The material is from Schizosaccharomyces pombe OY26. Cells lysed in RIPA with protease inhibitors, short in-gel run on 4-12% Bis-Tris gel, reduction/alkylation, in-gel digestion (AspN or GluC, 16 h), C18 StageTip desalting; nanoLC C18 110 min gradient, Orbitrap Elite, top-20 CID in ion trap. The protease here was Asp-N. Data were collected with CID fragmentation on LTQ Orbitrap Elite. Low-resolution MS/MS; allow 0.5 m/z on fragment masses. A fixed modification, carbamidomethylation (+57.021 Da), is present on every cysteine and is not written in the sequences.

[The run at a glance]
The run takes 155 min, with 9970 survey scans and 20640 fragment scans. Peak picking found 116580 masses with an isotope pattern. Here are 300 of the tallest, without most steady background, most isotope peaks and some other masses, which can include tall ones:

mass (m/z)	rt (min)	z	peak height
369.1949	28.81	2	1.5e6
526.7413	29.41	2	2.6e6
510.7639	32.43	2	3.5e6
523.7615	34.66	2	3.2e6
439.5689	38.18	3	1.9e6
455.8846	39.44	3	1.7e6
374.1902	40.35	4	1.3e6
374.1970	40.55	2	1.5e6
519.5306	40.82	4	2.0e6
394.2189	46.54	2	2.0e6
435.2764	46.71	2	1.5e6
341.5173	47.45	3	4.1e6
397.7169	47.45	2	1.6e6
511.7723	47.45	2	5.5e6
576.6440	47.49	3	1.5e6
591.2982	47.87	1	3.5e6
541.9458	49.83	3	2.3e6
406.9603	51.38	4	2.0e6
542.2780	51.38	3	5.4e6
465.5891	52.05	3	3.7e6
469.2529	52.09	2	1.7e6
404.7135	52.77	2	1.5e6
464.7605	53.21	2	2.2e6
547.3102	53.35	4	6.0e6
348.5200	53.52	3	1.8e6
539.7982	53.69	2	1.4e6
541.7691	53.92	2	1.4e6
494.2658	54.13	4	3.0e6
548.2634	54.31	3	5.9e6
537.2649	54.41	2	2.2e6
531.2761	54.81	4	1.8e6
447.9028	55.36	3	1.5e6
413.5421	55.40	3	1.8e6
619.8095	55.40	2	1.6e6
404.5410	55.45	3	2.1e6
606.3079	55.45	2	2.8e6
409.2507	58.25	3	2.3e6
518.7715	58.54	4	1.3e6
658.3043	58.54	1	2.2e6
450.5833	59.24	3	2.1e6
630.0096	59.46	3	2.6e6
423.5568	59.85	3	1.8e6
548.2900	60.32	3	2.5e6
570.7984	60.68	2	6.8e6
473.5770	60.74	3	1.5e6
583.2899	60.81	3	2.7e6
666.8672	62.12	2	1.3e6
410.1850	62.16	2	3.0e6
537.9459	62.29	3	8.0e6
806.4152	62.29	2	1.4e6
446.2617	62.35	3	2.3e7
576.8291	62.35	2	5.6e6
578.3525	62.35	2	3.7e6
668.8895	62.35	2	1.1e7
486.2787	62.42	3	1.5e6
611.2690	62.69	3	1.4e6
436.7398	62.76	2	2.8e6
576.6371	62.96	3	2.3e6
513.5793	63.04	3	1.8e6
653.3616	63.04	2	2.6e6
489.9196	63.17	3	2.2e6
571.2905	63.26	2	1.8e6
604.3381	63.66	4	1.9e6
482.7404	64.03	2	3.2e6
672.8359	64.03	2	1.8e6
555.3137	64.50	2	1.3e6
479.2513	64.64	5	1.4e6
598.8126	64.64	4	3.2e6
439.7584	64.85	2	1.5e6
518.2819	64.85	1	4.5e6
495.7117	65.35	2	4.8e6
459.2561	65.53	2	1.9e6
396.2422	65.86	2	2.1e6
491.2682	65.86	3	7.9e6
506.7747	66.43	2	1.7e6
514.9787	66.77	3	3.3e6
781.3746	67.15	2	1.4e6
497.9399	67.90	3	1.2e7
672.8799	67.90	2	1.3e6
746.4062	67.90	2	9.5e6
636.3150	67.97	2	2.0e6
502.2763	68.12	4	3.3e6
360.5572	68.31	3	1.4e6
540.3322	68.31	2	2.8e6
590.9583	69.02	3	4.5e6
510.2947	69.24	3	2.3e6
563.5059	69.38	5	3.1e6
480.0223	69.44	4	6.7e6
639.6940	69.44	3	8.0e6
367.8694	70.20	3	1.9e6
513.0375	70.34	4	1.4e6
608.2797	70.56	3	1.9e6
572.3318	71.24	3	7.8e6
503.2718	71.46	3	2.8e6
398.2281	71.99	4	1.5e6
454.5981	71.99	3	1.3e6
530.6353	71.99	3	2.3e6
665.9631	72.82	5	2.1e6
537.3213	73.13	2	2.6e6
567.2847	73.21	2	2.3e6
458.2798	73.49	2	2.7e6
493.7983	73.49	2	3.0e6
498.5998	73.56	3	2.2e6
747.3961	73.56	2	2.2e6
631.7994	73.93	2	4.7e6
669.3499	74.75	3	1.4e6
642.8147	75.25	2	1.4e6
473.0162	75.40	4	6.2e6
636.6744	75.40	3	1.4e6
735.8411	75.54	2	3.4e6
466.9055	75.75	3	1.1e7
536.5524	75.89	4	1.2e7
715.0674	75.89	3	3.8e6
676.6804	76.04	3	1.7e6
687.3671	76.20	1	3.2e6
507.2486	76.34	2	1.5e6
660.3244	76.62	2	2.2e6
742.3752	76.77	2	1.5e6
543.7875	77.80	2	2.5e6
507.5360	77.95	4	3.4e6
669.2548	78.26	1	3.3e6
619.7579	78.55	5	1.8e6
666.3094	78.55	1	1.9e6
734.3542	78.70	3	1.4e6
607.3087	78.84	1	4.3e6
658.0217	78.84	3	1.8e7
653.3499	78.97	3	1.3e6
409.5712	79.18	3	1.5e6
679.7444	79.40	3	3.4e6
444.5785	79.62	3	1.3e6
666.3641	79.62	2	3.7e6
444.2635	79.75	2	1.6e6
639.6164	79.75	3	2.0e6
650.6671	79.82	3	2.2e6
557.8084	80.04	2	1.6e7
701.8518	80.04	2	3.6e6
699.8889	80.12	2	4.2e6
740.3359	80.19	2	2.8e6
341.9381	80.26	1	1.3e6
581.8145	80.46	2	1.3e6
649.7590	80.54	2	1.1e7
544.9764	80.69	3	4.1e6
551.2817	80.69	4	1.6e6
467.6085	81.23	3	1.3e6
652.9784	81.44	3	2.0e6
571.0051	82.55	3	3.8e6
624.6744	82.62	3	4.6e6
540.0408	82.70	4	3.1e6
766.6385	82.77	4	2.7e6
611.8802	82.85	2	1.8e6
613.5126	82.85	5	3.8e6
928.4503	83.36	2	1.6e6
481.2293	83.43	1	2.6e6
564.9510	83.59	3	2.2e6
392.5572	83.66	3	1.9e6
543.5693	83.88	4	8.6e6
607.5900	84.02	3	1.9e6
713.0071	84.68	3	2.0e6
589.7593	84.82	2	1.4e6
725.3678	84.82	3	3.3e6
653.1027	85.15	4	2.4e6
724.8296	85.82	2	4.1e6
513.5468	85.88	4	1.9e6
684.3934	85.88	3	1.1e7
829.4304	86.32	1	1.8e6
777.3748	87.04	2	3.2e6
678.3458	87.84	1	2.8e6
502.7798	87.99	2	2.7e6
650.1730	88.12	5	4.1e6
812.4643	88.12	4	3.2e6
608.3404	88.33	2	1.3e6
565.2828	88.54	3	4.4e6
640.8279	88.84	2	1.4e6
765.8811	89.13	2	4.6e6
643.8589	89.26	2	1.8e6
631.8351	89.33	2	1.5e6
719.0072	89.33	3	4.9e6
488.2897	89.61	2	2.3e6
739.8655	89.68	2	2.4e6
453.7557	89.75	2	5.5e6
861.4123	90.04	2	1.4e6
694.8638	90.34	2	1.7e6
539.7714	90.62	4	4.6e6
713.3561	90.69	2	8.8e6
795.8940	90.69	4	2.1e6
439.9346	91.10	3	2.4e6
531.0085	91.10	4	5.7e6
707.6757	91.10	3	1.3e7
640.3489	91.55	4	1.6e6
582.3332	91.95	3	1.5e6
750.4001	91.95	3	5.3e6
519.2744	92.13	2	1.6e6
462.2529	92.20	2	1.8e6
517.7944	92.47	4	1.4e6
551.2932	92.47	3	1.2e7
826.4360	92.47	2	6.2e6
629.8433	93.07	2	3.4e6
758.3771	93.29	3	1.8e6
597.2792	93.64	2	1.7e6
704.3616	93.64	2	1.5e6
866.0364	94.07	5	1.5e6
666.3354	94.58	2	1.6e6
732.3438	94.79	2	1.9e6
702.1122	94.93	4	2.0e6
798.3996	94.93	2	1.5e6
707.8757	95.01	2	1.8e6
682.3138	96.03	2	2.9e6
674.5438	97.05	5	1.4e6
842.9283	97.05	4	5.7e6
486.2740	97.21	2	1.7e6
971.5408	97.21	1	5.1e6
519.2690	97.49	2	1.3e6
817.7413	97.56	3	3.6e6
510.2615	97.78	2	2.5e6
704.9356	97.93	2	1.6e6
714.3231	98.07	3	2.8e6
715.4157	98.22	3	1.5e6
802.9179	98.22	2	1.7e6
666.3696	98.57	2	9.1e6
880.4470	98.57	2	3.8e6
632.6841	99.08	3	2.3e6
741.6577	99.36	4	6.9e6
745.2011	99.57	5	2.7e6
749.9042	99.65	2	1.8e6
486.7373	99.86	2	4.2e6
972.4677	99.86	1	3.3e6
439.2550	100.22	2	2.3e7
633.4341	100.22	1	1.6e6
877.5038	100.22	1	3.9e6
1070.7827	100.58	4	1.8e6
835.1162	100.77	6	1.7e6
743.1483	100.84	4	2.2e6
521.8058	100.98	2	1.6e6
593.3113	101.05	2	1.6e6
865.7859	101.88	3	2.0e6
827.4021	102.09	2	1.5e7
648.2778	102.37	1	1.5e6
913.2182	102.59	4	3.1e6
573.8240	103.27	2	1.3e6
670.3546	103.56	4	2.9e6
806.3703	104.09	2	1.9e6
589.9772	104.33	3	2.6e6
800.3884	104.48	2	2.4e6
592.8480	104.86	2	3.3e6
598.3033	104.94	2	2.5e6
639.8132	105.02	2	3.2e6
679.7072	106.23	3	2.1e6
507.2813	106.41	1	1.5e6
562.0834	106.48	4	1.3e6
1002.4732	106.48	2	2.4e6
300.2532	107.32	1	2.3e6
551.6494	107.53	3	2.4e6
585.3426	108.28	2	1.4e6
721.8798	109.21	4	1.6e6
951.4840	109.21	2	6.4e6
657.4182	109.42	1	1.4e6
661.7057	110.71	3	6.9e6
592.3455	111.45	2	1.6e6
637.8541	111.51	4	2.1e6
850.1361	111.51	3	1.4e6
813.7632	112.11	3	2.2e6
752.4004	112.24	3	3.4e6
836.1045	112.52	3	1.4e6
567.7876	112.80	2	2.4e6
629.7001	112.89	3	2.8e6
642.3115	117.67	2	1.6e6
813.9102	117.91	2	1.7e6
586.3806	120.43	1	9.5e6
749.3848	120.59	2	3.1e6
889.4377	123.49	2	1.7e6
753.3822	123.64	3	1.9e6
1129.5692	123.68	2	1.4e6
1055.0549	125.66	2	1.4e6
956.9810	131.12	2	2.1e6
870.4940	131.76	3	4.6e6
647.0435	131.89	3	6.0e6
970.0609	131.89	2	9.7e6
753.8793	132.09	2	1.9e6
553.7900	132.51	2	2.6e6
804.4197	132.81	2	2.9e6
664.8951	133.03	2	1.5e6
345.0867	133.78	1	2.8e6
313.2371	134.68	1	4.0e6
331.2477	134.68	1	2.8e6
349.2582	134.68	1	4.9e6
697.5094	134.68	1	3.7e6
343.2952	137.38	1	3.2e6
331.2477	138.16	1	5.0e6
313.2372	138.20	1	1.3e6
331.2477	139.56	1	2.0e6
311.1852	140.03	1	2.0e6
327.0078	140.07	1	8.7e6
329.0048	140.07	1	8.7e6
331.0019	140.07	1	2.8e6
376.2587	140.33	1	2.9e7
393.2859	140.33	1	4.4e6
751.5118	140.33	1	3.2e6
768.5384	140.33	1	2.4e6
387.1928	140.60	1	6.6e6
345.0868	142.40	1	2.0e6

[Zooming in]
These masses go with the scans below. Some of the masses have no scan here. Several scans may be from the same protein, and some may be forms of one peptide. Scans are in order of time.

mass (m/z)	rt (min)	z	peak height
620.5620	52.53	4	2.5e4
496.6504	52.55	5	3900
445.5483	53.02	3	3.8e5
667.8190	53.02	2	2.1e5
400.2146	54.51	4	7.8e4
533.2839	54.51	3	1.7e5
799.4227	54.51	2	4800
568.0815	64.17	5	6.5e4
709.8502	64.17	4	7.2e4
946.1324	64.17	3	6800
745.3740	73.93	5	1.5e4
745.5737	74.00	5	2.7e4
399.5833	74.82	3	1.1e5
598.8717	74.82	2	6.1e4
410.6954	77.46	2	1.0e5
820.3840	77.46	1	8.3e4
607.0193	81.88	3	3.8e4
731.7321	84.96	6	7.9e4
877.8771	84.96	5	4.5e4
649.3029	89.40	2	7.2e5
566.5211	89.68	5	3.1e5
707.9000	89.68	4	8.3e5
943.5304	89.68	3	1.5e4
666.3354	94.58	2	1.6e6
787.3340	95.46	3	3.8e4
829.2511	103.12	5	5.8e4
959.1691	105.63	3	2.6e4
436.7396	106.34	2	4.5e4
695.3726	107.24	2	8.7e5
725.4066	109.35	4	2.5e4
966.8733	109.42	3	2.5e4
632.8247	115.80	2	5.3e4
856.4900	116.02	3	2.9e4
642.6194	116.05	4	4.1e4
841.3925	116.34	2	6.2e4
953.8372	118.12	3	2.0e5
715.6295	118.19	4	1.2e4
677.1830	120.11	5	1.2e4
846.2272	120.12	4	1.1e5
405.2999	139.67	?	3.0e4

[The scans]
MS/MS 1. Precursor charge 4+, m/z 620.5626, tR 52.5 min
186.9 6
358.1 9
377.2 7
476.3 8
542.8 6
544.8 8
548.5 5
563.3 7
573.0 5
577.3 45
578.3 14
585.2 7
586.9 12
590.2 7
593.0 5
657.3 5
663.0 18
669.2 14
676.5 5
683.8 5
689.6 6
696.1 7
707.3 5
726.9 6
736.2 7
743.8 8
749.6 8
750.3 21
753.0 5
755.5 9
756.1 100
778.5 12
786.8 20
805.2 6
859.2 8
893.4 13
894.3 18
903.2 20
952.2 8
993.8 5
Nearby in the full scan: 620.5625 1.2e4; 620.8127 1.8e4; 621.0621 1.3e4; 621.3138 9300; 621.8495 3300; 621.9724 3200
Suggested sequence: DVSIEKAQPHHLGSCGSVTVTKE
P(correct): 99%
Source protein: Heat shock protein 60, mitochondrial (hsp60, Q09864)
Identified fragments: {"377.2": "y3", "476.3": "y4", "577.3": "y5", "676.5": "y6", "805.2": "y15++", "726.9": "y20+++", "750.3": "b14++", "859.2": "b16++", "952.2": "b18++", "778.5": "b22+++", "893.4": "b17-H2O++", "756.1": "y14++ or y21+++", "578.3": "y5 isotope"}

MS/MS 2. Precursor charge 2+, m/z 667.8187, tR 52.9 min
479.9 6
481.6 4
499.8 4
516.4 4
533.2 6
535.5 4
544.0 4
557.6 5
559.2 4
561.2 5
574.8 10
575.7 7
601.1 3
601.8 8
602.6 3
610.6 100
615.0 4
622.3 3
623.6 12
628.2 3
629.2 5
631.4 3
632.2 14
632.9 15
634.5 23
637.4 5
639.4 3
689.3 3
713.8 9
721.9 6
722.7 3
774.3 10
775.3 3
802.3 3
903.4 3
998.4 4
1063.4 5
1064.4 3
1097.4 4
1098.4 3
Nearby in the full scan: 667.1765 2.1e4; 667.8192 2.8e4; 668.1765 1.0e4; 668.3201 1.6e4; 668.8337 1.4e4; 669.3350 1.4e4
Suggested sequence: DRCEQIRGVMA
P(correct): 99%
Source protein: Heat shock protein 60, mitochondrial (hsp60, Q09864)
Identified fragments: {"774.3": "y7", "903.4": "y8", "1063.4": "y9", "610.6": "y10++", "561.2": "b4", "689.3": "b5", "802.3": "b6", "623.6": "b10++", "629.2": "y6-NH3", "544.0": "b4-NH3", "998.4": "b8-NH3", "1097.4": "b9-NH3", "775.3": "y7 isotope", "1064.4": "y9 isotope", "1098.4": "b9-NH3 isotope"}

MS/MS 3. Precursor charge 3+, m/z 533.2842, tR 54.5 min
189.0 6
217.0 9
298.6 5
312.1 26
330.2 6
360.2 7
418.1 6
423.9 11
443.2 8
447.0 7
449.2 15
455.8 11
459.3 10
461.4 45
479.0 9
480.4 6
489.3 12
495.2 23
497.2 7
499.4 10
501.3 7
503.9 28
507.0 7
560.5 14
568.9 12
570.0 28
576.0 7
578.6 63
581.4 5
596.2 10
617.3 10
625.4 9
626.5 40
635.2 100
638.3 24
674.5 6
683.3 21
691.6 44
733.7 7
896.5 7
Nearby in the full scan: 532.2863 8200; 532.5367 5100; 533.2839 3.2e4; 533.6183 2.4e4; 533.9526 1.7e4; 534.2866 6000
Suggested sequence: DTIIMKGAGDHVKVN
P(correct): 99%
Source protein: Heat shock protein 60, mitochondrial (hsp60, Q09864)
Identified fragments: {"360.2": "y3", "459.3": "y4", "596.2": "y5", "298.6": "y5++", "896.5": "y9", "578.6": "y11++", "635.2": "y12++", "423.9": "y12+++", "691.6": "y13++", "461.4": "y13+++", "495.2": "y14+++", "217.0": "b2", "330.2": "b3", "443.2": "b4", "503.9": "y10-H2O++", "312.1": "b3-H2O", "189.0": "a2"}

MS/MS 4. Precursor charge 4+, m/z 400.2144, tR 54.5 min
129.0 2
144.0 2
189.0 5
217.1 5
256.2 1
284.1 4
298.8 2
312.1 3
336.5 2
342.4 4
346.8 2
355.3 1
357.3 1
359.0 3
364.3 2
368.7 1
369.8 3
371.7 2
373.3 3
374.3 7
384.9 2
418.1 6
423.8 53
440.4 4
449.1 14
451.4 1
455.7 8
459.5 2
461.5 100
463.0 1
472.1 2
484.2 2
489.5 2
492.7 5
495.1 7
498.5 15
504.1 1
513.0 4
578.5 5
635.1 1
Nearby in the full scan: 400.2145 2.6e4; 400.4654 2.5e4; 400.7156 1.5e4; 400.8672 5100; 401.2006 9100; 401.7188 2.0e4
Same neutral mass as scan 3, at another charge and at about the same time. Recurring here: scan 3's b2, y12+++ and y13+++.
Suggested sequence: DTIIMKGAGDHVKVN
P(correct): 99%
Source protein: Heat shock protein 60, mitochondrial (hsp60, Q09864)
Identified fragments: {"449.1": "y9++", "513.0": "y10++", "423.8": "y12+++", "461.5": "y13+++", "217.1": "b2", "312.1": "b3-H2O", "189.0": "a2"}

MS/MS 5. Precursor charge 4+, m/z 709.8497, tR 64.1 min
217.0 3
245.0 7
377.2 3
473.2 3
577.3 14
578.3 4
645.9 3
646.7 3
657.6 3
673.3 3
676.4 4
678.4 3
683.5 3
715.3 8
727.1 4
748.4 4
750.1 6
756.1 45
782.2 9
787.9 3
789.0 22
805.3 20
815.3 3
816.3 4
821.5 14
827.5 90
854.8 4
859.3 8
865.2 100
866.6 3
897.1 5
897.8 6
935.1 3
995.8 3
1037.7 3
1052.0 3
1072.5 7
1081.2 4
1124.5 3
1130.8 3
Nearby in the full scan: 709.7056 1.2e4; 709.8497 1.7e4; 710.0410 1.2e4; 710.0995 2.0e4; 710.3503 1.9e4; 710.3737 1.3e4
Compared with scan 1, this peptide measures about 357.15 Da heavier. The peaks in common include that scan's y3, y5, y6 and y15++. Shifted by that mass, divided by the ion's charge: scan 1's b16++ to 1037.7 (b19++ here), b18++ to 1130.8 (b21++ here).
Suggested sequence: DEIDVSIEKAQPHHLGSCGSVTVTKE
P(correct): 99%
Source protein: Heat shock protein 60, mitochondrial (hsp60, Q09864)
Identified fragments: {"377.2": "y3", "577.3": "y5", "676.4": "y6", "1124.5": "y11", "805.3": "y15++", "789.0": "y22+++", "827.5": "y23+++", "865.2": "y24+++", "245.0": "b2", "473.2": "b4", "1037.7": "b19++", "1130.8": "b21++", "715.3": "b20-H2O+++ or b20-NH3+++", "756.1": "y21+++ or y14++", "782.2": "b22-NH3+++ or b22-H2O+++", "578.3": "y5 isotope"}

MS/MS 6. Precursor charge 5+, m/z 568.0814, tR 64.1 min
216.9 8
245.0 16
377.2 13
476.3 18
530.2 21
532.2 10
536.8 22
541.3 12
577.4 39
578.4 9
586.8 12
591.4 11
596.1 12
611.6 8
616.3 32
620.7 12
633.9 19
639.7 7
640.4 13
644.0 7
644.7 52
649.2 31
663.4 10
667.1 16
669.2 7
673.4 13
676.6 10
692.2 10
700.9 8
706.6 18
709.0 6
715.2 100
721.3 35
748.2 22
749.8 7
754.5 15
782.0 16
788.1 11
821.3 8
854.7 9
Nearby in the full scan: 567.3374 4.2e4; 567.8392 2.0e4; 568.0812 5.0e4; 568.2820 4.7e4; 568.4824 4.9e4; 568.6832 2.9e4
The same neutral mass as scan 5, in a different charge state and at about the same time. The peaks in common include scan 5's b2, y3, y5 and y6.
Suggested sequence: DEIDVSIEKAQPHHLGSCGSVTVTKE
P(correct): 90%
Source protein: Heat shock protein 60, mitochondrial (hsp60, Q09864)
Identified fragments: {"377.2": "y3", "476.3": "y4", "577.4": "y5", "676.6": "y6", "245.0": "b2", "663.4": "b12++", "692.2": "b19+++", "721.3": "b20+++", "854.7": "b24+++", "216.9": "a2", "754.5": "b7-H2O or b21+++", "578.4": "y5 isotope"}

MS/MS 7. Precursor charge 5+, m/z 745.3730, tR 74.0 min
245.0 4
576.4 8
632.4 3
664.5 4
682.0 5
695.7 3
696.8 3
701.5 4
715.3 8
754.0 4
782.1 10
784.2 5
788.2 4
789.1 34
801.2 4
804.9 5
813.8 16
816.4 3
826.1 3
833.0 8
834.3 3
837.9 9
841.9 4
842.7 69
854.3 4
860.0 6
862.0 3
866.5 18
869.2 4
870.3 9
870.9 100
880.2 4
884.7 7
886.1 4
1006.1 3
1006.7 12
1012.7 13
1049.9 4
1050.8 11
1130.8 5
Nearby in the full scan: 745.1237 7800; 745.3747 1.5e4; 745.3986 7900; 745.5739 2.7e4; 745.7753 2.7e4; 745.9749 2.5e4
Suggested sequence: DEIDVSIEKAQPHHLGSCGSVTVTKEDTIIMKGAG
P(correct): 90%
Source protein: Heat shock protein 60, mitochondrial (hsp60, Q09864)
Identified fragments: {"576.4": "y6", "632.4": "y12++", "682.0": "y13++", "1006.1": "y20++", "245.0": "b2", "1130.8": "b21++"}

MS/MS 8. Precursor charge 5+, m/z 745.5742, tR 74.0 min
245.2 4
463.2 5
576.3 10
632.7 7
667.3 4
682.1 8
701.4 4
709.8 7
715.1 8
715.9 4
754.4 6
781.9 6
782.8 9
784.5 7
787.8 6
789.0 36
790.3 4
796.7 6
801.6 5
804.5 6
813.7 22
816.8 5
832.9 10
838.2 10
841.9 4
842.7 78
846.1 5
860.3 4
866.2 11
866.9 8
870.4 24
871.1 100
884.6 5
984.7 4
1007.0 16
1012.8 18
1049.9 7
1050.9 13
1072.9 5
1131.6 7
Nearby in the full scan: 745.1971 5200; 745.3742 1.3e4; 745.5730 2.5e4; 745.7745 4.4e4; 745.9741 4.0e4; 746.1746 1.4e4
Suggested sequence: DEIDVSIEKAQPHHLGSCGSVTVTKEDTIIMKGAG at M+1
P(correct): 90%
Source protein: Heat shock protein 60, mitochondrial (hsp60, Q09864)
Identified fragments: {"463.2": "y5", "576.3": "y6", "790.3": "y8", "682.1": "y13++", "832.9": "y24+++", "984.7": "y28+++", "245.2": "b2"}

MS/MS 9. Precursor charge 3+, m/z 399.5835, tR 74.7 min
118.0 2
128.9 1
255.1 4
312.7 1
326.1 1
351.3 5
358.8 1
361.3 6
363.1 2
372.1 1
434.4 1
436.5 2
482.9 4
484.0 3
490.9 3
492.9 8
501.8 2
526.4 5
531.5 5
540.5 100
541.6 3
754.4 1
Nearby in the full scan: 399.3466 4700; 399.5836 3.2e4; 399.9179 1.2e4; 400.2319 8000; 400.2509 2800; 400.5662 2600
Suggested sequence: DPLKVVRTGLV
P(correct): 99%
Source protein: Heat shock protein 60, mitochondrial (hsp60, Q09864)
Identified fragments: {"492.9": "y9++", "540.5": "b10++", "531.5": "b10-H2O++"}

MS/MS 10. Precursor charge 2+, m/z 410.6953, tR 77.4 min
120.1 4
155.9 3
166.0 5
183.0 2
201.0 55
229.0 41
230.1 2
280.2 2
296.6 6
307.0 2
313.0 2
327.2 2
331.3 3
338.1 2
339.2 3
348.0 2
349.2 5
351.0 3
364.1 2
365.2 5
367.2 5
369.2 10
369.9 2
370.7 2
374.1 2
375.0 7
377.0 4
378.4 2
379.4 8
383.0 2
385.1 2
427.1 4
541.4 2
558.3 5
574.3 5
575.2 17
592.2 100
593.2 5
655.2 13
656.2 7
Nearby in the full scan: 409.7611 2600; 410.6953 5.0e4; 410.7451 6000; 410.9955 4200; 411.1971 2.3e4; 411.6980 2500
Suggested sequence: DIPTNNF
P(correct): 98%
Source protein: Heat shock protein 60, mitochondrial (hsp60, Q09864)
Identified fragments: {"166.0": "y1", "280.2": "y2", "592.2": "y5", "229.0": "b2", "427.1": "b4", "655.2": "b6", "574.3": "y5-H2O", "575.2": "y5-NH3", "201.0": "a2", "120.1": "imm. F", "593.2": "y5 isotope", "656.2": "b6 isotope"}

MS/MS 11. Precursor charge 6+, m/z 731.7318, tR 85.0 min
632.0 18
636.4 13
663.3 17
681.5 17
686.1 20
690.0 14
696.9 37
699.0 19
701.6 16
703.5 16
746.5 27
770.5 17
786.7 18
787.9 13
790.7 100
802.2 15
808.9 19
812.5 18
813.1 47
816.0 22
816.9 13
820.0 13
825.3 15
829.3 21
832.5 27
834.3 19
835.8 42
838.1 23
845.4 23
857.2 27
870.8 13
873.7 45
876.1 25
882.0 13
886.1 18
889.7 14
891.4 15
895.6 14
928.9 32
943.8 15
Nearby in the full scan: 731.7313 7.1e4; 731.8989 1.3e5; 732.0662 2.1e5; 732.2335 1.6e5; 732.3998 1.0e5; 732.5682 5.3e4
Suggested sequence: DPNLTEYEKEKLQERLAKLSGGIAVIKVGGSSEVEVNEKK
P(correct): 90%
Source protein: Heat shock protein 60, mitochondrial (hsp60, Q09864)
Identified fragments: {"746.5": "y6", "845.4": "y7", "928.9": "b25+++"}

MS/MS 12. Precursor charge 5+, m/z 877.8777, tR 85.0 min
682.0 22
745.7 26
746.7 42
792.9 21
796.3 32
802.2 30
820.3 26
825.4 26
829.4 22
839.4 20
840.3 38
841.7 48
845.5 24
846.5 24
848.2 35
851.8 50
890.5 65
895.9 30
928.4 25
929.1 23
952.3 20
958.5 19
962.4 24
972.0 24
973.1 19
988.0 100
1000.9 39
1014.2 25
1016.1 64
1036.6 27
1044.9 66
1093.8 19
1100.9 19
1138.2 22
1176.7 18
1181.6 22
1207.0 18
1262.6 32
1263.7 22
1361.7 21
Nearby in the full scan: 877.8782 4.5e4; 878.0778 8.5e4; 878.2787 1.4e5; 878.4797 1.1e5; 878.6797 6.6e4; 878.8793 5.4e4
Suggested sequence: DPNLTEYEKEKLQERLAKLSGGIAVIKVGGSSEVEVNEKK
P(correct): 90%
Source protein: Heat shock protein 60, mitochondrial (hsp60, Q09864)
Identified fragments: {"746.7": "y6", "845.5": "y7", "1262.6": "y12", "1361.7": "y13", "745.7": "y14++", "802.2": "y15++", "851.8": "y16++", "1000.9": "y20++", "1100.9": "y22++", "890.5": "y26+++", "962.4": "b8", "796.3": "b20+++", "895.9": "b24+++", "1138.2": "b32+++", "1263.7": "y12 isotope"}

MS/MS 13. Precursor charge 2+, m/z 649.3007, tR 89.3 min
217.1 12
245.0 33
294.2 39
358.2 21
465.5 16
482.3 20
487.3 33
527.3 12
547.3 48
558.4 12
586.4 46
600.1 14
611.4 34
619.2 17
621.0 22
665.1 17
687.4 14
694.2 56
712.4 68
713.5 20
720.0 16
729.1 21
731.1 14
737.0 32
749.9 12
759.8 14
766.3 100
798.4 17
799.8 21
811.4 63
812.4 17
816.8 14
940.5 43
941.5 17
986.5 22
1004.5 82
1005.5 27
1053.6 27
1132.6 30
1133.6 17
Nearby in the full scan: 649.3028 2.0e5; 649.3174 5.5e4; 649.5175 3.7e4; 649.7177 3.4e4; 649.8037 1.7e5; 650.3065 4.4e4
Suggested sequence: DELEVTEGMKF
P(correct): 99%
Source protein: Heat shock protein 60, mitochondrial (hsp60, Q09864)
Identified fragments: {"294.2": "y2", "482.3": "y4", "611.4": "y5", "712.4": "y6", "811.4": "y7", "940.5": "y8", "1053.6": "y9", "527.3": "y9++", "245.0": "b2", "358.2": "b3", "487.3": "b4", "586.4": "b5", "687.4": "b6", "1004.5": "b9", "1132.6": "b10", "798.4": "b7-H2O", "986.5": "b9-H2O", "217.1": "a2", "713.5": "y6 isotope", "812.4": "y7 isotope", "941.5": "y8 isotope", "1005.5": "b9 isotope", "1133.6": "b10 isotope"}

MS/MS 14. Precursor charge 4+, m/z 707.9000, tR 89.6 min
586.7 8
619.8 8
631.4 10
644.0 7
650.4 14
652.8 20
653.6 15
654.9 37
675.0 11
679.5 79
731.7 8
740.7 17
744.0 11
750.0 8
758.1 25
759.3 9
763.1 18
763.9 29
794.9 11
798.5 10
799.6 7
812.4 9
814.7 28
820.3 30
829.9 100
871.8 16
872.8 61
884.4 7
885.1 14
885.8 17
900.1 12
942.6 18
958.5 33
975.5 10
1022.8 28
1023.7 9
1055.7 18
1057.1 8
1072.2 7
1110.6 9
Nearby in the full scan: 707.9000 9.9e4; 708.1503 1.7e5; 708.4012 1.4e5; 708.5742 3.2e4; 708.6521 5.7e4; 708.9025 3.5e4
Suggested sequence: DVKSQKVEFENPLILLSEKKVSAVQ
P(correct): 99%
Source protein: Heat shock protein 60, mitochondrial (hsp60, Q09864)
Identified fragments: {"631.4": "y6", "975.5": "y9", "763.1": "y14++", "820.3": "y15++", "884.4": "y16++", "958.5": "y17++", "1022.8": "y18++", "1072.2": "y19++", "829.9": "y22+++", "652.8": "b11++", "814.7": "b14++", "758.1": "b13++ or y20+++"}

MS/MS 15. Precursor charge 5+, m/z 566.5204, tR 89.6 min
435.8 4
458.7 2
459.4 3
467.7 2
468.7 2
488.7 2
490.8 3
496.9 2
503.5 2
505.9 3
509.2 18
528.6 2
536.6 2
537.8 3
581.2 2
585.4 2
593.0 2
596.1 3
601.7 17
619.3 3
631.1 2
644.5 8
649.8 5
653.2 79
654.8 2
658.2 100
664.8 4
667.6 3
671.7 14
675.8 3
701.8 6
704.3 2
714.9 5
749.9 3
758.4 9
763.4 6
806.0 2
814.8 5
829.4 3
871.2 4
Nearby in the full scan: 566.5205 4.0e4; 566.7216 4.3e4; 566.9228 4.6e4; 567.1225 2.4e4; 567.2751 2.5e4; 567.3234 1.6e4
Suggested sequence: DVKSQKVEFENPLILLSEKKVSAVQ
P(correct): 90%
Source protein: Heat shock protein 60, mitochondrial (hsp60, Q09864)
Identified fragments: {"601.7": "y11++", "658.2": "y12++", "509.2": "y14+++", "653.2": "b11++"}

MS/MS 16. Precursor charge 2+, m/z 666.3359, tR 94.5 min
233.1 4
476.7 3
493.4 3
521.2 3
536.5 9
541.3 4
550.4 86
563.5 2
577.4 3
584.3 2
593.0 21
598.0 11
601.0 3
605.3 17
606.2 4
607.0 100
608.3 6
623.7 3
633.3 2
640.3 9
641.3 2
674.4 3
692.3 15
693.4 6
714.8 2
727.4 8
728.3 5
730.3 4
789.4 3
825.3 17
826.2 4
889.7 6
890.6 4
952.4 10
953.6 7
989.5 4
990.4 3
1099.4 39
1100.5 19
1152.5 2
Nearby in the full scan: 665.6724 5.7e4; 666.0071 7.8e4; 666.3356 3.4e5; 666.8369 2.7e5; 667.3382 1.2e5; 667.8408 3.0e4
Suggested sequence: DRGYISPYFIT
P(correct): 99%
Source protein: Heat shock protein 60, mitochondrial (hsp60, Q09864)
Identified fragments: {"233.1": "y2", "640.3": "y5", "727.4": "y6", "605.3": "b5", "692.3": "b6", "789.4": "b7", "952.4": "b8", "476.7": "b8++", "1099.4": "b9", "550.4": "b9++", "607.0": "b10++", "674.4": "b6-H2O", "598.0": "b10-H2O++", "577.4": "a5", "606.2": "b5 isotope", "641.3": "y5 isotope", "693.4": "b6 isotope", "728.3": "y6 isotope", "953.6": "b8 isotope", "1100.5": "b9 isotope"}

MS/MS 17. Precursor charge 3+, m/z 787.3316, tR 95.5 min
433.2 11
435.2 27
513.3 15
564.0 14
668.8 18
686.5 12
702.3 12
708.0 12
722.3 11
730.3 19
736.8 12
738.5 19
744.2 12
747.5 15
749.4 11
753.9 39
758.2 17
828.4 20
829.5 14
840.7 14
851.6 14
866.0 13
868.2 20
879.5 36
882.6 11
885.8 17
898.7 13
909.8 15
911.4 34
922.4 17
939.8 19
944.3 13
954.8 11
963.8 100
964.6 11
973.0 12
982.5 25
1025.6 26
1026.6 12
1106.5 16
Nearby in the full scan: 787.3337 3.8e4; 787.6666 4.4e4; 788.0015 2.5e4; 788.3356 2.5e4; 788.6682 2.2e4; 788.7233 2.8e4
Suggested sequence: DAPEESKAPAGPPGMGGMGGMPGMM
P(correct): 90%
Source protein: Heat shock protein 60, mitochondrial (hsp60, Q09864)
Identified fragments: {"435.2": "y4", "868.2": "y9", "909.8": "y20++", "828.4": "b8", "840.7": "b18++", "963.8": "b21++"}

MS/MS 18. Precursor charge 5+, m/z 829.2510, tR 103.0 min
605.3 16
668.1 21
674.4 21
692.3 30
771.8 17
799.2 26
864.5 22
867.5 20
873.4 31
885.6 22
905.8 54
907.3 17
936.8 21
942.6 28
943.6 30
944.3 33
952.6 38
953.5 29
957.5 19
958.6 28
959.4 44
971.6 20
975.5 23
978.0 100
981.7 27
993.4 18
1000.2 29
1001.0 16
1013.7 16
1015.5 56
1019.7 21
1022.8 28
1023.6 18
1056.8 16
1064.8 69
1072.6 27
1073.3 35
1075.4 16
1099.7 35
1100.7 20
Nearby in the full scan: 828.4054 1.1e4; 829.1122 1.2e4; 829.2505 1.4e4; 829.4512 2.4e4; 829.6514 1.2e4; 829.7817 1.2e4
Suggested sequence: DRGYISPYFITDVKSQKVEFENPLILLSEKKVSAVQ at M+1
P(correct): 85%
Other contenders: none of these 15%
Source protein: Heat shock protein 60, mitochondrial (hsp60, Q09864)
Identified fragments: {"975.5": "y9", "1022.8": "y18++", "605.3": "b5", "692.3": "b6", "952.6": "b8", "1099.7": "b9", "1000.2": "b17++", "873.4": "b22+++", "957.5": "y9-H2O", "674.4": "b6-H2O", "953.5": "b8 isotope", "1100.7": "b9 isotope"}

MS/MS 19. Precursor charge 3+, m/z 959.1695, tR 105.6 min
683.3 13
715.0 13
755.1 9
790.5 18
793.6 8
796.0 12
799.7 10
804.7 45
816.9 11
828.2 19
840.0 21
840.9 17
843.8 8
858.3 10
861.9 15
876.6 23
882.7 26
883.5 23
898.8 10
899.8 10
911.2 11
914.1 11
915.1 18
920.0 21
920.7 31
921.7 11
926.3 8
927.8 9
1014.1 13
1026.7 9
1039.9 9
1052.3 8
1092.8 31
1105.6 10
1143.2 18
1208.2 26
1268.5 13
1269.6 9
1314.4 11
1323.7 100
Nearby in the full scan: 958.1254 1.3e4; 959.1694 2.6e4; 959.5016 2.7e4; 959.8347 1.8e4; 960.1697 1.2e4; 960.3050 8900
Suggested sequence: DPLKVVRTGLVDASGVASLM[Oxidation]GTTECAIV
P(correct): 90%
Source protein: Heat shock protein 60, mitochondrial (hsp60, Q09864)
Identified fragments: {"1268.5": "y12", "755.1": "b15++", "804.7": "b16++", "840.0": "b17++", "1092.8": "b22++", "1143.2": "b23++", "1323.7": "b26++", "790.5": "b7-H2O", "1314.4": "b26-H2O++", "1269.6": "y12 isotope"}

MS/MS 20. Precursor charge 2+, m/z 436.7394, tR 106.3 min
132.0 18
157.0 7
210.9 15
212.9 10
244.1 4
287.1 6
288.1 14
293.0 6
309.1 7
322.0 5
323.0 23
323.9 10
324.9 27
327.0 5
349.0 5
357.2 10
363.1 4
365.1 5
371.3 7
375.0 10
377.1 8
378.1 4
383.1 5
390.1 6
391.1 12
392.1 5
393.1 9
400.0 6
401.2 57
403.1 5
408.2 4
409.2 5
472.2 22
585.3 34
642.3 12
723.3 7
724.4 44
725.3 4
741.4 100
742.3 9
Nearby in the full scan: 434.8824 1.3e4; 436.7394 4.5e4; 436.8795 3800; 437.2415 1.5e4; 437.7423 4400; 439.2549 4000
Suggested sequence: DLNEIGVL
P(correct): 55%
Other contenders: SPGTEIGVI 45%
Source protein: Heat shock protein 60, mitochondrial (hsp60, Q09864), if the peptide is right
Identified fragments (first sequence): {"132.0": "y1", "288.1": "y3", "401.2": "y4", "472.2": "b4", "585.3": "b5", "642.3": "b6", "741.4": "b7", "723.3": "b7-H2O", "724.4": "b7-NH3", "725.3": "b7-NH3 isotope", "742.3": "b7 isotope"}

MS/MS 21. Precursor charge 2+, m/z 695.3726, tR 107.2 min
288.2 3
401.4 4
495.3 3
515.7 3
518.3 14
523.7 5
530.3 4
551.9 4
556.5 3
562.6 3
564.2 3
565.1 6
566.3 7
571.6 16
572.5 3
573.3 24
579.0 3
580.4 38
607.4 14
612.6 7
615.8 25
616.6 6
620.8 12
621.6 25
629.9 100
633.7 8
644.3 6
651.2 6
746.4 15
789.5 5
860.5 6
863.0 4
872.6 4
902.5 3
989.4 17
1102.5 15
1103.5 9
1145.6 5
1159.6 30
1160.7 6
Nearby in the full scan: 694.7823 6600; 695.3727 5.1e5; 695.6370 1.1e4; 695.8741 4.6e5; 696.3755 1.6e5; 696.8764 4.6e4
Suggested sequence: DRFVDLNEIGVL
P(correct): 99%
Source protein: Heat shock protein 60, mitochondrial (hsp60, Q09864)
Identified fragments: {"288.2": "y3", "401.4": "y4", "530.3": "y5", "644.3": "y6", "872.6": "y8", "518.3": "b4", "746.4": "b6", "860.5": "b7", "989.4": "b8", "1102.5": "b9", "1159.6": "b10", "580.4": "b10++", "629.9": "b11++", "620.8": "b11-H2O++", "1103.5": "b9 isotope", "1160.7": "b10 isotope"}

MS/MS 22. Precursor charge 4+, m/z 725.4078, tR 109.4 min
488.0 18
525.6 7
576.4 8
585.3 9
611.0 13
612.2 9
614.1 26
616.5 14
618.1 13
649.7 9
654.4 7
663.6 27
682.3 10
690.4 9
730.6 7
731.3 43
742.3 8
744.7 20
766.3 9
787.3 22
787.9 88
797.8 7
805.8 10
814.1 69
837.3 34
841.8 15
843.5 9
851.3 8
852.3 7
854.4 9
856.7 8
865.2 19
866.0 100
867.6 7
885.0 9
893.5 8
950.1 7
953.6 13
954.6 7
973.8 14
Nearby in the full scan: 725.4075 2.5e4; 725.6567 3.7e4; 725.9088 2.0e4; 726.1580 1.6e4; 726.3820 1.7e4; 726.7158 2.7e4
Suggested sequence: DALNAVKAAVSEGVLPGAGTSFVKASLRLG
P(correct): 99%
Source protein: Heat shock protein 60, mitochondrial (hsp60, Q09864)
Identified fragments: {"616.5": "y6", "843.5": "y8", "731.3": "y15++", "488.0": "y15+++", "787.9": "y16++", "525.6": "y16+++", "837.3": "y17++", "866.0": "y18++", "973.8": "y20++", "649.7": "y20+++", "805.8": "y25+++", "854.4": "b9", "953.6": "b10", "585.3": "b12++", "614.1": "b13++", "663.6": "b14++", "856.7": "y18-H2O++", "954.6": "b10 isotope"}

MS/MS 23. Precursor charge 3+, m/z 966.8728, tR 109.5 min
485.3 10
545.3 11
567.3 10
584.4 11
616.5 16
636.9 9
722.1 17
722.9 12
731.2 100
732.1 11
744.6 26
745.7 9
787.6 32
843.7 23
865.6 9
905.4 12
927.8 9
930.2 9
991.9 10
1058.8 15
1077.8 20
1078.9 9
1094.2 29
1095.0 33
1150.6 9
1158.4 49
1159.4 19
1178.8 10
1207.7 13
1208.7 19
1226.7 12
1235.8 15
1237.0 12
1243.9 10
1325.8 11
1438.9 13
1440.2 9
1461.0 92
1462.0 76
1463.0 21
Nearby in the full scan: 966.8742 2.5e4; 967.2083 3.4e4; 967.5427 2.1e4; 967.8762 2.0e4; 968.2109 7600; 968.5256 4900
Same neutral mass as scan 22, in a different charge state and at about the same time. Shared peaks include scan 22's y6, y8, y15++, y16++ and y18++.
Suggested sequence: DALNAVKAAVSEGVLPGAGTSFVKASLRLG
P(correct): 99%
Source protein: Heat shock protein 60, mitochondrial (hsp60, Q09864)
Identified fragments: {"545.3": "y5", "616.5": "y6", "744.6": "y7", "843.7": "y8", "1077.8": "y10", "1178.8": "y11", "1235.8": "y12", "1461.0": "y15", "731.2": "y15++", "787.6": "y16++", "865.6": "y18++", "930.2": "y19++", "1058.8": "y22++", "1094.2": "y23++", "1158.4": "y24++", "1207.7": "y25++", "485.3": "b5", "584.4": "b6", "1226.7": "b13", "1325.8": "b14", "1438.9": "b15", "722.1": "y15-H2O++", "1208.7": "b13-H2O", "745.7": "y7 isotope", "1078.9": "y10 isotope", "1237.0": "y12 isotope", "1462.0": "y15 isotope"}

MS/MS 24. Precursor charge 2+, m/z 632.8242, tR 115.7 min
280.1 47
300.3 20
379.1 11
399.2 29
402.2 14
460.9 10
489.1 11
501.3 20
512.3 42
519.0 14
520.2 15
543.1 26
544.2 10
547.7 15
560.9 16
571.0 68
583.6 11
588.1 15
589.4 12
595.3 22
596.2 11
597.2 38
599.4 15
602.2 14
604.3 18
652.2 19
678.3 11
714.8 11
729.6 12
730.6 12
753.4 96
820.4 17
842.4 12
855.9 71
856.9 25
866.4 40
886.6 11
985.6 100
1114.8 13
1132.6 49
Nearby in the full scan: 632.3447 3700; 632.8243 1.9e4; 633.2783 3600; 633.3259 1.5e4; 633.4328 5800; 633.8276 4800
Suggested sequence: DLAVLTDSAVFN
P(correct): 99%
Source protein: Heat shock protein 60, mitochondrial (hsp60, Q09864)
Identified fragments: {"280.1": "y2", "379.1": "y3", "652.2": "y6", "753.4": "y7", "866.4": "y8", "300.3": "b3", "399.2": "b4", "512.3": "b5", "886.6": "b9", "985.6": "b10", "1132.6": "b11", "520.2": "y5-NH3", "595.3": "b6-H2O", "596.2": "b6-H2O isotope"}

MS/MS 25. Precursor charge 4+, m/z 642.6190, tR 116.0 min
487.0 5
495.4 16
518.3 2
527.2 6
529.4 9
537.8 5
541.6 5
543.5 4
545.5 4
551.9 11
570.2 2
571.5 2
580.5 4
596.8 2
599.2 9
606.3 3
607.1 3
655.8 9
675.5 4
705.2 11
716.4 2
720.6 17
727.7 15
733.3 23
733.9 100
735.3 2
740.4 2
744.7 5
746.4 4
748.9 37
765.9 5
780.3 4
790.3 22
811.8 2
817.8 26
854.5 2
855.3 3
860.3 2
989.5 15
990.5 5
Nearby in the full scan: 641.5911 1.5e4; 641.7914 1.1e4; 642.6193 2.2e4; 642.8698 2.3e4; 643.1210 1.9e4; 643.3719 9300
Relative to scan 21, the neutral mass is about 1177.72 Da heavier. Shared peaks include scan 21's b4, b6, b7 and b8.
Suggested sequence: DRFVDLNEIGVLDPLKVVRTGLV
P(correct): 99%
Source protein: Heat shock protein 60, mitochondrial (hsp60, Q09864)
Identified fragments: {"545.5": "y5", "599.2": "y11++", "655.8": "y12++", "705.2": "y13++", "733.9": "y14++", "790.3": "y15++", "518.3": "b4", "746.4": "b6", "860.3": "b7", "989.5": "b8", "495.4": "b8++", "551.9": "b9++", "817.8": "b22+++", "990.5": "b8 isotope"}

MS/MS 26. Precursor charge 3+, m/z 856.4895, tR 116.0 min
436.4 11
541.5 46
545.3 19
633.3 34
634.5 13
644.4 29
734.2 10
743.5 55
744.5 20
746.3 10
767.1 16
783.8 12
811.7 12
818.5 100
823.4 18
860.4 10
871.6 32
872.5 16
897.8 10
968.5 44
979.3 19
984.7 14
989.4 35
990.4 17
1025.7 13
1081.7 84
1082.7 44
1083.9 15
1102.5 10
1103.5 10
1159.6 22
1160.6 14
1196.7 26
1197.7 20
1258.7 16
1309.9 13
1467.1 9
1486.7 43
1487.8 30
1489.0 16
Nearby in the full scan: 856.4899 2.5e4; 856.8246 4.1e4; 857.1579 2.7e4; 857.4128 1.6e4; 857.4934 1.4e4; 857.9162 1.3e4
The same neutral mass as scan 25, at another charge and at about the same time. The peaks in common include scan 25's b6, b7, b8 and y5.
Suggested sequence: DRFVDLNEIGVLDPLKVVRTGLV
P(correct): 99%
Source protein: Heat shock protein 60, mitochondrial (hsp60, Q09864)
Identified fragments: {"545.3": "y5", "644.4": "y6", "743.5": "y7", "871.6": "y8", "436.4": "y8++", "984.7": "y9", "1081.7": "y10", "541.5": "y10++", "1196.7": "y11", "1309.9": "y12", "968.5": "y18++", "1025.7": "y19++", "818.5": "y22+++", "633.3": "b5", "746.3": "b6", "860.4": "b7", "989.4": "b8", "1102.5": "b9", "1159.6": "b10", "1258.7": "b11", "1486.7": "b13", "634.5": "b5 isotope", "744.5": "y7 isotope", "872.5": "y8 isotope", "990.4": "b8 isotope", "1082.7": "y10 isotope", "1160.6": "b10 isotope", "1197.7": "y11 isotope", "1487.8": "b13 isotope"}

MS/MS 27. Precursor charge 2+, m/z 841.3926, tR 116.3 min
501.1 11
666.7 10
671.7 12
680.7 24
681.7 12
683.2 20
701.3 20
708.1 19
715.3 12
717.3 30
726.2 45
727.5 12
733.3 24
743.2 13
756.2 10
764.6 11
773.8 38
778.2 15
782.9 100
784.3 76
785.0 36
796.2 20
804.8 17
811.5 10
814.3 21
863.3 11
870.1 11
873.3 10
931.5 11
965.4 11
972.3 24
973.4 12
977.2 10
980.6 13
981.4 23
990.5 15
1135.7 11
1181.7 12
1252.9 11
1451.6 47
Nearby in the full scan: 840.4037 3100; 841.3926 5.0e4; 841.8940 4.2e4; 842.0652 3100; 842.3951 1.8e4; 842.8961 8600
Suggested sequence: DASGVASLMGTTECAIV
P(correct): 90%
Source protein: Heat shock protein 60, mitochondrial (hsp60, Q09864)
Identified fragments: {"981.4": "y9", "1181.7": "y11", "501.1": "b6", "701.3": "b8", "990.5": "b11", "1451.6": "b15", "683.2": "b8-H2O", "814.3": "b9-H2O", "972.3": "b11-H2O", "973.4": "b11-H2O isotope"}

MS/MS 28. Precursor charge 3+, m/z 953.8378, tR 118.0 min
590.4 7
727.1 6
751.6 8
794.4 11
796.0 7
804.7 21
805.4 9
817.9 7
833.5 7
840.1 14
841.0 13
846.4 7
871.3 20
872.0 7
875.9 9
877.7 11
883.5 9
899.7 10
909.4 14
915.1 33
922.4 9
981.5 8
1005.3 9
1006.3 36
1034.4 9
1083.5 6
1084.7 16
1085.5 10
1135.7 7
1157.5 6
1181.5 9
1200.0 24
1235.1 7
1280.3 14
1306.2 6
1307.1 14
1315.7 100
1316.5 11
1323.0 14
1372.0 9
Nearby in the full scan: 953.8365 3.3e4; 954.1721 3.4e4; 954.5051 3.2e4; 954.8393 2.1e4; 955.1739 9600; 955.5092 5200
Against scan 19, this peptide measures about 16.00 Da lighter. Recurring here: that scan's b16++ and b17++. Shifted by that mass, divided by the ion's charge: that scan's b22++ to 1084.7, b26++ to 1315.7.
Suggested sequence: DPLKVVRTGLVDASGVASLMGTTECAIV
P(correct): 90%
Source protein: Heat shock protein 60, mitochondrial (hsp60, Q09864)
Identified fragments: {"981.5": "y9", "1181.5": "y11", "909.4": "b8", "804.7": "b16++", "840.1": "b17++", "1034.4": "b21++", "1084.7": "b22++", "1200.0": "b24++", "1315.7": "b26++", "1372.0": "b27++", "915.1": "b27+++", "1306.2": "b26-H2O++", "883.5": "b18++ or y26+++"}

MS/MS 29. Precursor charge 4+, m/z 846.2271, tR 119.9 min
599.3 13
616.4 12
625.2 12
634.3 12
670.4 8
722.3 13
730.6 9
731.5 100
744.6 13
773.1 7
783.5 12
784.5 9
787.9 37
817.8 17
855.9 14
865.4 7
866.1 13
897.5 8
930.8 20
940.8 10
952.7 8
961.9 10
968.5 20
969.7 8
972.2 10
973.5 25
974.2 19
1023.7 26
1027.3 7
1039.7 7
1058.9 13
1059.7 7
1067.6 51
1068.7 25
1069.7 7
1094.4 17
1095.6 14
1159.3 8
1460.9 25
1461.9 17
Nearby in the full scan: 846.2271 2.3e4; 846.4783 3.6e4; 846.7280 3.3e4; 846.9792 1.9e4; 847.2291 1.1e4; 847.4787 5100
Against scan 22, this peptide measures about 483.28 Da heavier. The peaks in common include that scan's y6, y16++ and y20++. Shifted by that mass, divided by the ion's charge: scan 22's b13++ to 855.9 (b17++ here).
Suggested sequence: DRIVDALNAVKAAVSEGVLPGAGTSFVKASLRLG
P(correct): 90%
Source protein: Heat shock protein 60, mitochondrial (hsp60, Q09864)
Identified fragments: {"616.4": "y6", "744.6": "y7", "1460.9": "y15", "787.9": "y16++", "865.4": "y18++", "973.5": "y20++", "1058.9": "y22++", "1094.4": "y23++", "599.3": "b5", "670.4": "b6", "783.5": "b7", "897.5": "b8", "968.5": "b9", "1067.6": "b10", "855.9": "b17++", "952.7": "b19-H2O++", "1039.7": "a10", "969.7": "b9 isotope", "1068.7": "b10 isotope", "1461.9": "y15 isotope"}

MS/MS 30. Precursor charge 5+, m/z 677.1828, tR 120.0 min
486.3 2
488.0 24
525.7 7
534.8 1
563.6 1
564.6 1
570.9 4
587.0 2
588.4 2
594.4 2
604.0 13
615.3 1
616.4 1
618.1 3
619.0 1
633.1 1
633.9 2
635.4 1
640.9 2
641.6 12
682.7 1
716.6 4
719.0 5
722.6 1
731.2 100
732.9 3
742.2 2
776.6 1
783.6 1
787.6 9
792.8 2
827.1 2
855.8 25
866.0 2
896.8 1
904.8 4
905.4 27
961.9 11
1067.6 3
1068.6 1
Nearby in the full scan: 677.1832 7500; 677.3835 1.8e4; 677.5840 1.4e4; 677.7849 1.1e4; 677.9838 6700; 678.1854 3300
Same neutral mass as scan 29, at another charge and at about the same time. Shared peaks include scan 29's b10, b17++ and y16++.
Suggested sequence: DRIVDALNAVKAAVSEGVLPGAGTSFVKASLRLG
P(correct): 90%
Source protein: Heat shock protein 60, mitochondrial (hsp60, Q09864)
Identified fragments: {"731.2": "y15++", "787.6": "y16++", "1067.6": "b10", "719.0": "b14++", "827.1": "b16++", "855.8": "b17++", "570.9": "b17+++", "905.4": "b18++", "604.0": "b18+++", "961.9": "b19++", "641.6": "b19+++", "716.6": "b22+++", "1068.6": "b10 isotope"}

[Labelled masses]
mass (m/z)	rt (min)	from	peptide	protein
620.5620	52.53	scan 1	DVSIEKAQPHHLGSCGSVTVTKE	hsp60
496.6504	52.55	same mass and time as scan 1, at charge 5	DVSIEKAQPHHLGSCGSVTVTKE	hsp60
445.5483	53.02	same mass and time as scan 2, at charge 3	DRCEQIRGVMA	hsp60
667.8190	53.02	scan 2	DRCEQIRGVMA	hsp60
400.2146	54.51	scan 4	DTIIMKGAGDHVKVN	hsp60
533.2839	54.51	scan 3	DTIIMKGAGDHVKVN	hsp60
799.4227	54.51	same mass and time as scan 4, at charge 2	DTIIMKGAGDHVKVN	hsp60
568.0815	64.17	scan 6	DEIDVSIEKAQPHHLGSCGSVTVTKE	hsp60
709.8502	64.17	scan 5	DEIDVSIEKAQPHHLGSCGSVTVTKE	hsp60
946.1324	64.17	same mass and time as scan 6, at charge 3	DEIDVSIEKAQPHHLGSCGSVTVTKE	hsp60
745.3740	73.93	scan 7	DEIDVSIEKAQPHHLGSCGSVTVTKEDTIIMKGAG	hsp60
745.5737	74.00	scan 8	DEIDVSIEKAQPHHLGSCGSVTVTKEDTIIMKGAG at M+1	hsp60
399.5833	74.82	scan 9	DPLKVVRTGLV	hsp60
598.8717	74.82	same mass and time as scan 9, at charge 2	DPLKVVRTGLV	hsp60
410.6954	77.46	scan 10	DIPTNNF	hsp60
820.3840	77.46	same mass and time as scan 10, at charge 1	DIPTNNF	hsp60
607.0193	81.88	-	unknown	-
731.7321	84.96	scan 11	DPNLTEYEKEKLQERLAKLSGGIAVIKVGGSSEVEVNEKK	hsp60
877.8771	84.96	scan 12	DPNLTEYEKEKLQERLAKLSGGIAVIKVGGSSEVEVNEKK	hsp60
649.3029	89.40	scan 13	DELEVTEGMKF	hsp60
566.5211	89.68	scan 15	DVKSQKVEFENPLILLSEKKVSAVQ	hsp60
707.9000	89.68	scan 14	DVKSQKVEFENPLILLSEKKVSAVQ	hsp60
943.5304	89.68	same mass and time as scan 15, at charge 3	DVKSQKVEFENPLILLSEKKVSAVQ	hsp60
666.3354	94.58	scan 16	DRGYISPYFIT	hsp60
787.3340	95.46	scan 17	DAPEESKAPAGPPGMGGMGGMPGMM	hsp60
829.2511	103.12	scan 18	DRGYISPYFITDVKSQKVEFENPLILLSEKKVSAVQ at M+1	hsp60
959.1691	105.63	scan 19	DPLKVVRTGLVDASGVASLM[Oxidation]GTTECAIV	hsp60
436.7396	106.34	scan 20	DLNEIGVL (uncertain)	hsp60, if the peptide is right
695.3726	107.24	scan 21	DRFVDLNEIGVL	hsp60
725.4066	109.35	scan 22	DALNAVKAAVSEGVLPGAGTSFVKASLRLG	hsp60
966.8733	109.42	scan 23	DALNAVKAAVSEGVLPGAGTSFVKASLRLG	hsp60
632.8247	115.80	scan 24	DLAVLTDSAVFN	hsp60
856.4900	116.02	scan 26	DRFVDLNEIGVLDPLKVVRTGLV	hsp60
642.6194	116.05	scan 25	DRFVDLNEIGVLDPLKVVRTGLV	hsp60
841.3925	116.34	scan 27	DASGVASLMGTTECAIV	hsp60
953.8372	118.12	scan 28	DPLKVVRTGLVDASGVASLMGTTECAIV	hsp60
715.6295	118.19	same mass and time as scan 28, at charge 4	DPLKVVRTGLVDASGVASLMGTTECAIV	hsp60
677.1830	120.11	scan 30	DRIVDALNAVKAAVSEGVLPGAGTSFVKASLRLG	hsp60
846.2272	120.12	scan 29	DRIVDALNAVKAAVSEGVLPGAGTSFVKASLRLG	hsp60
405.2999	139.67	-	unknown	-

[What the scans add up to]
- Scans 1, 2, 3, 4, 5, 6, 7, 8, 9, 10, 11, 12, 13, 14, 15, 16, 17, 18, 19, 21, 22, 23, 24, 25, 26, 27, 28, 29 and 30: 20 peptides of Heat shock protein 60, mitochondrial (hsp60, Q09864). These scans cover residues 216-262, 322-466 and 518-582 of its 582 residues. Scan 20 may belong here too.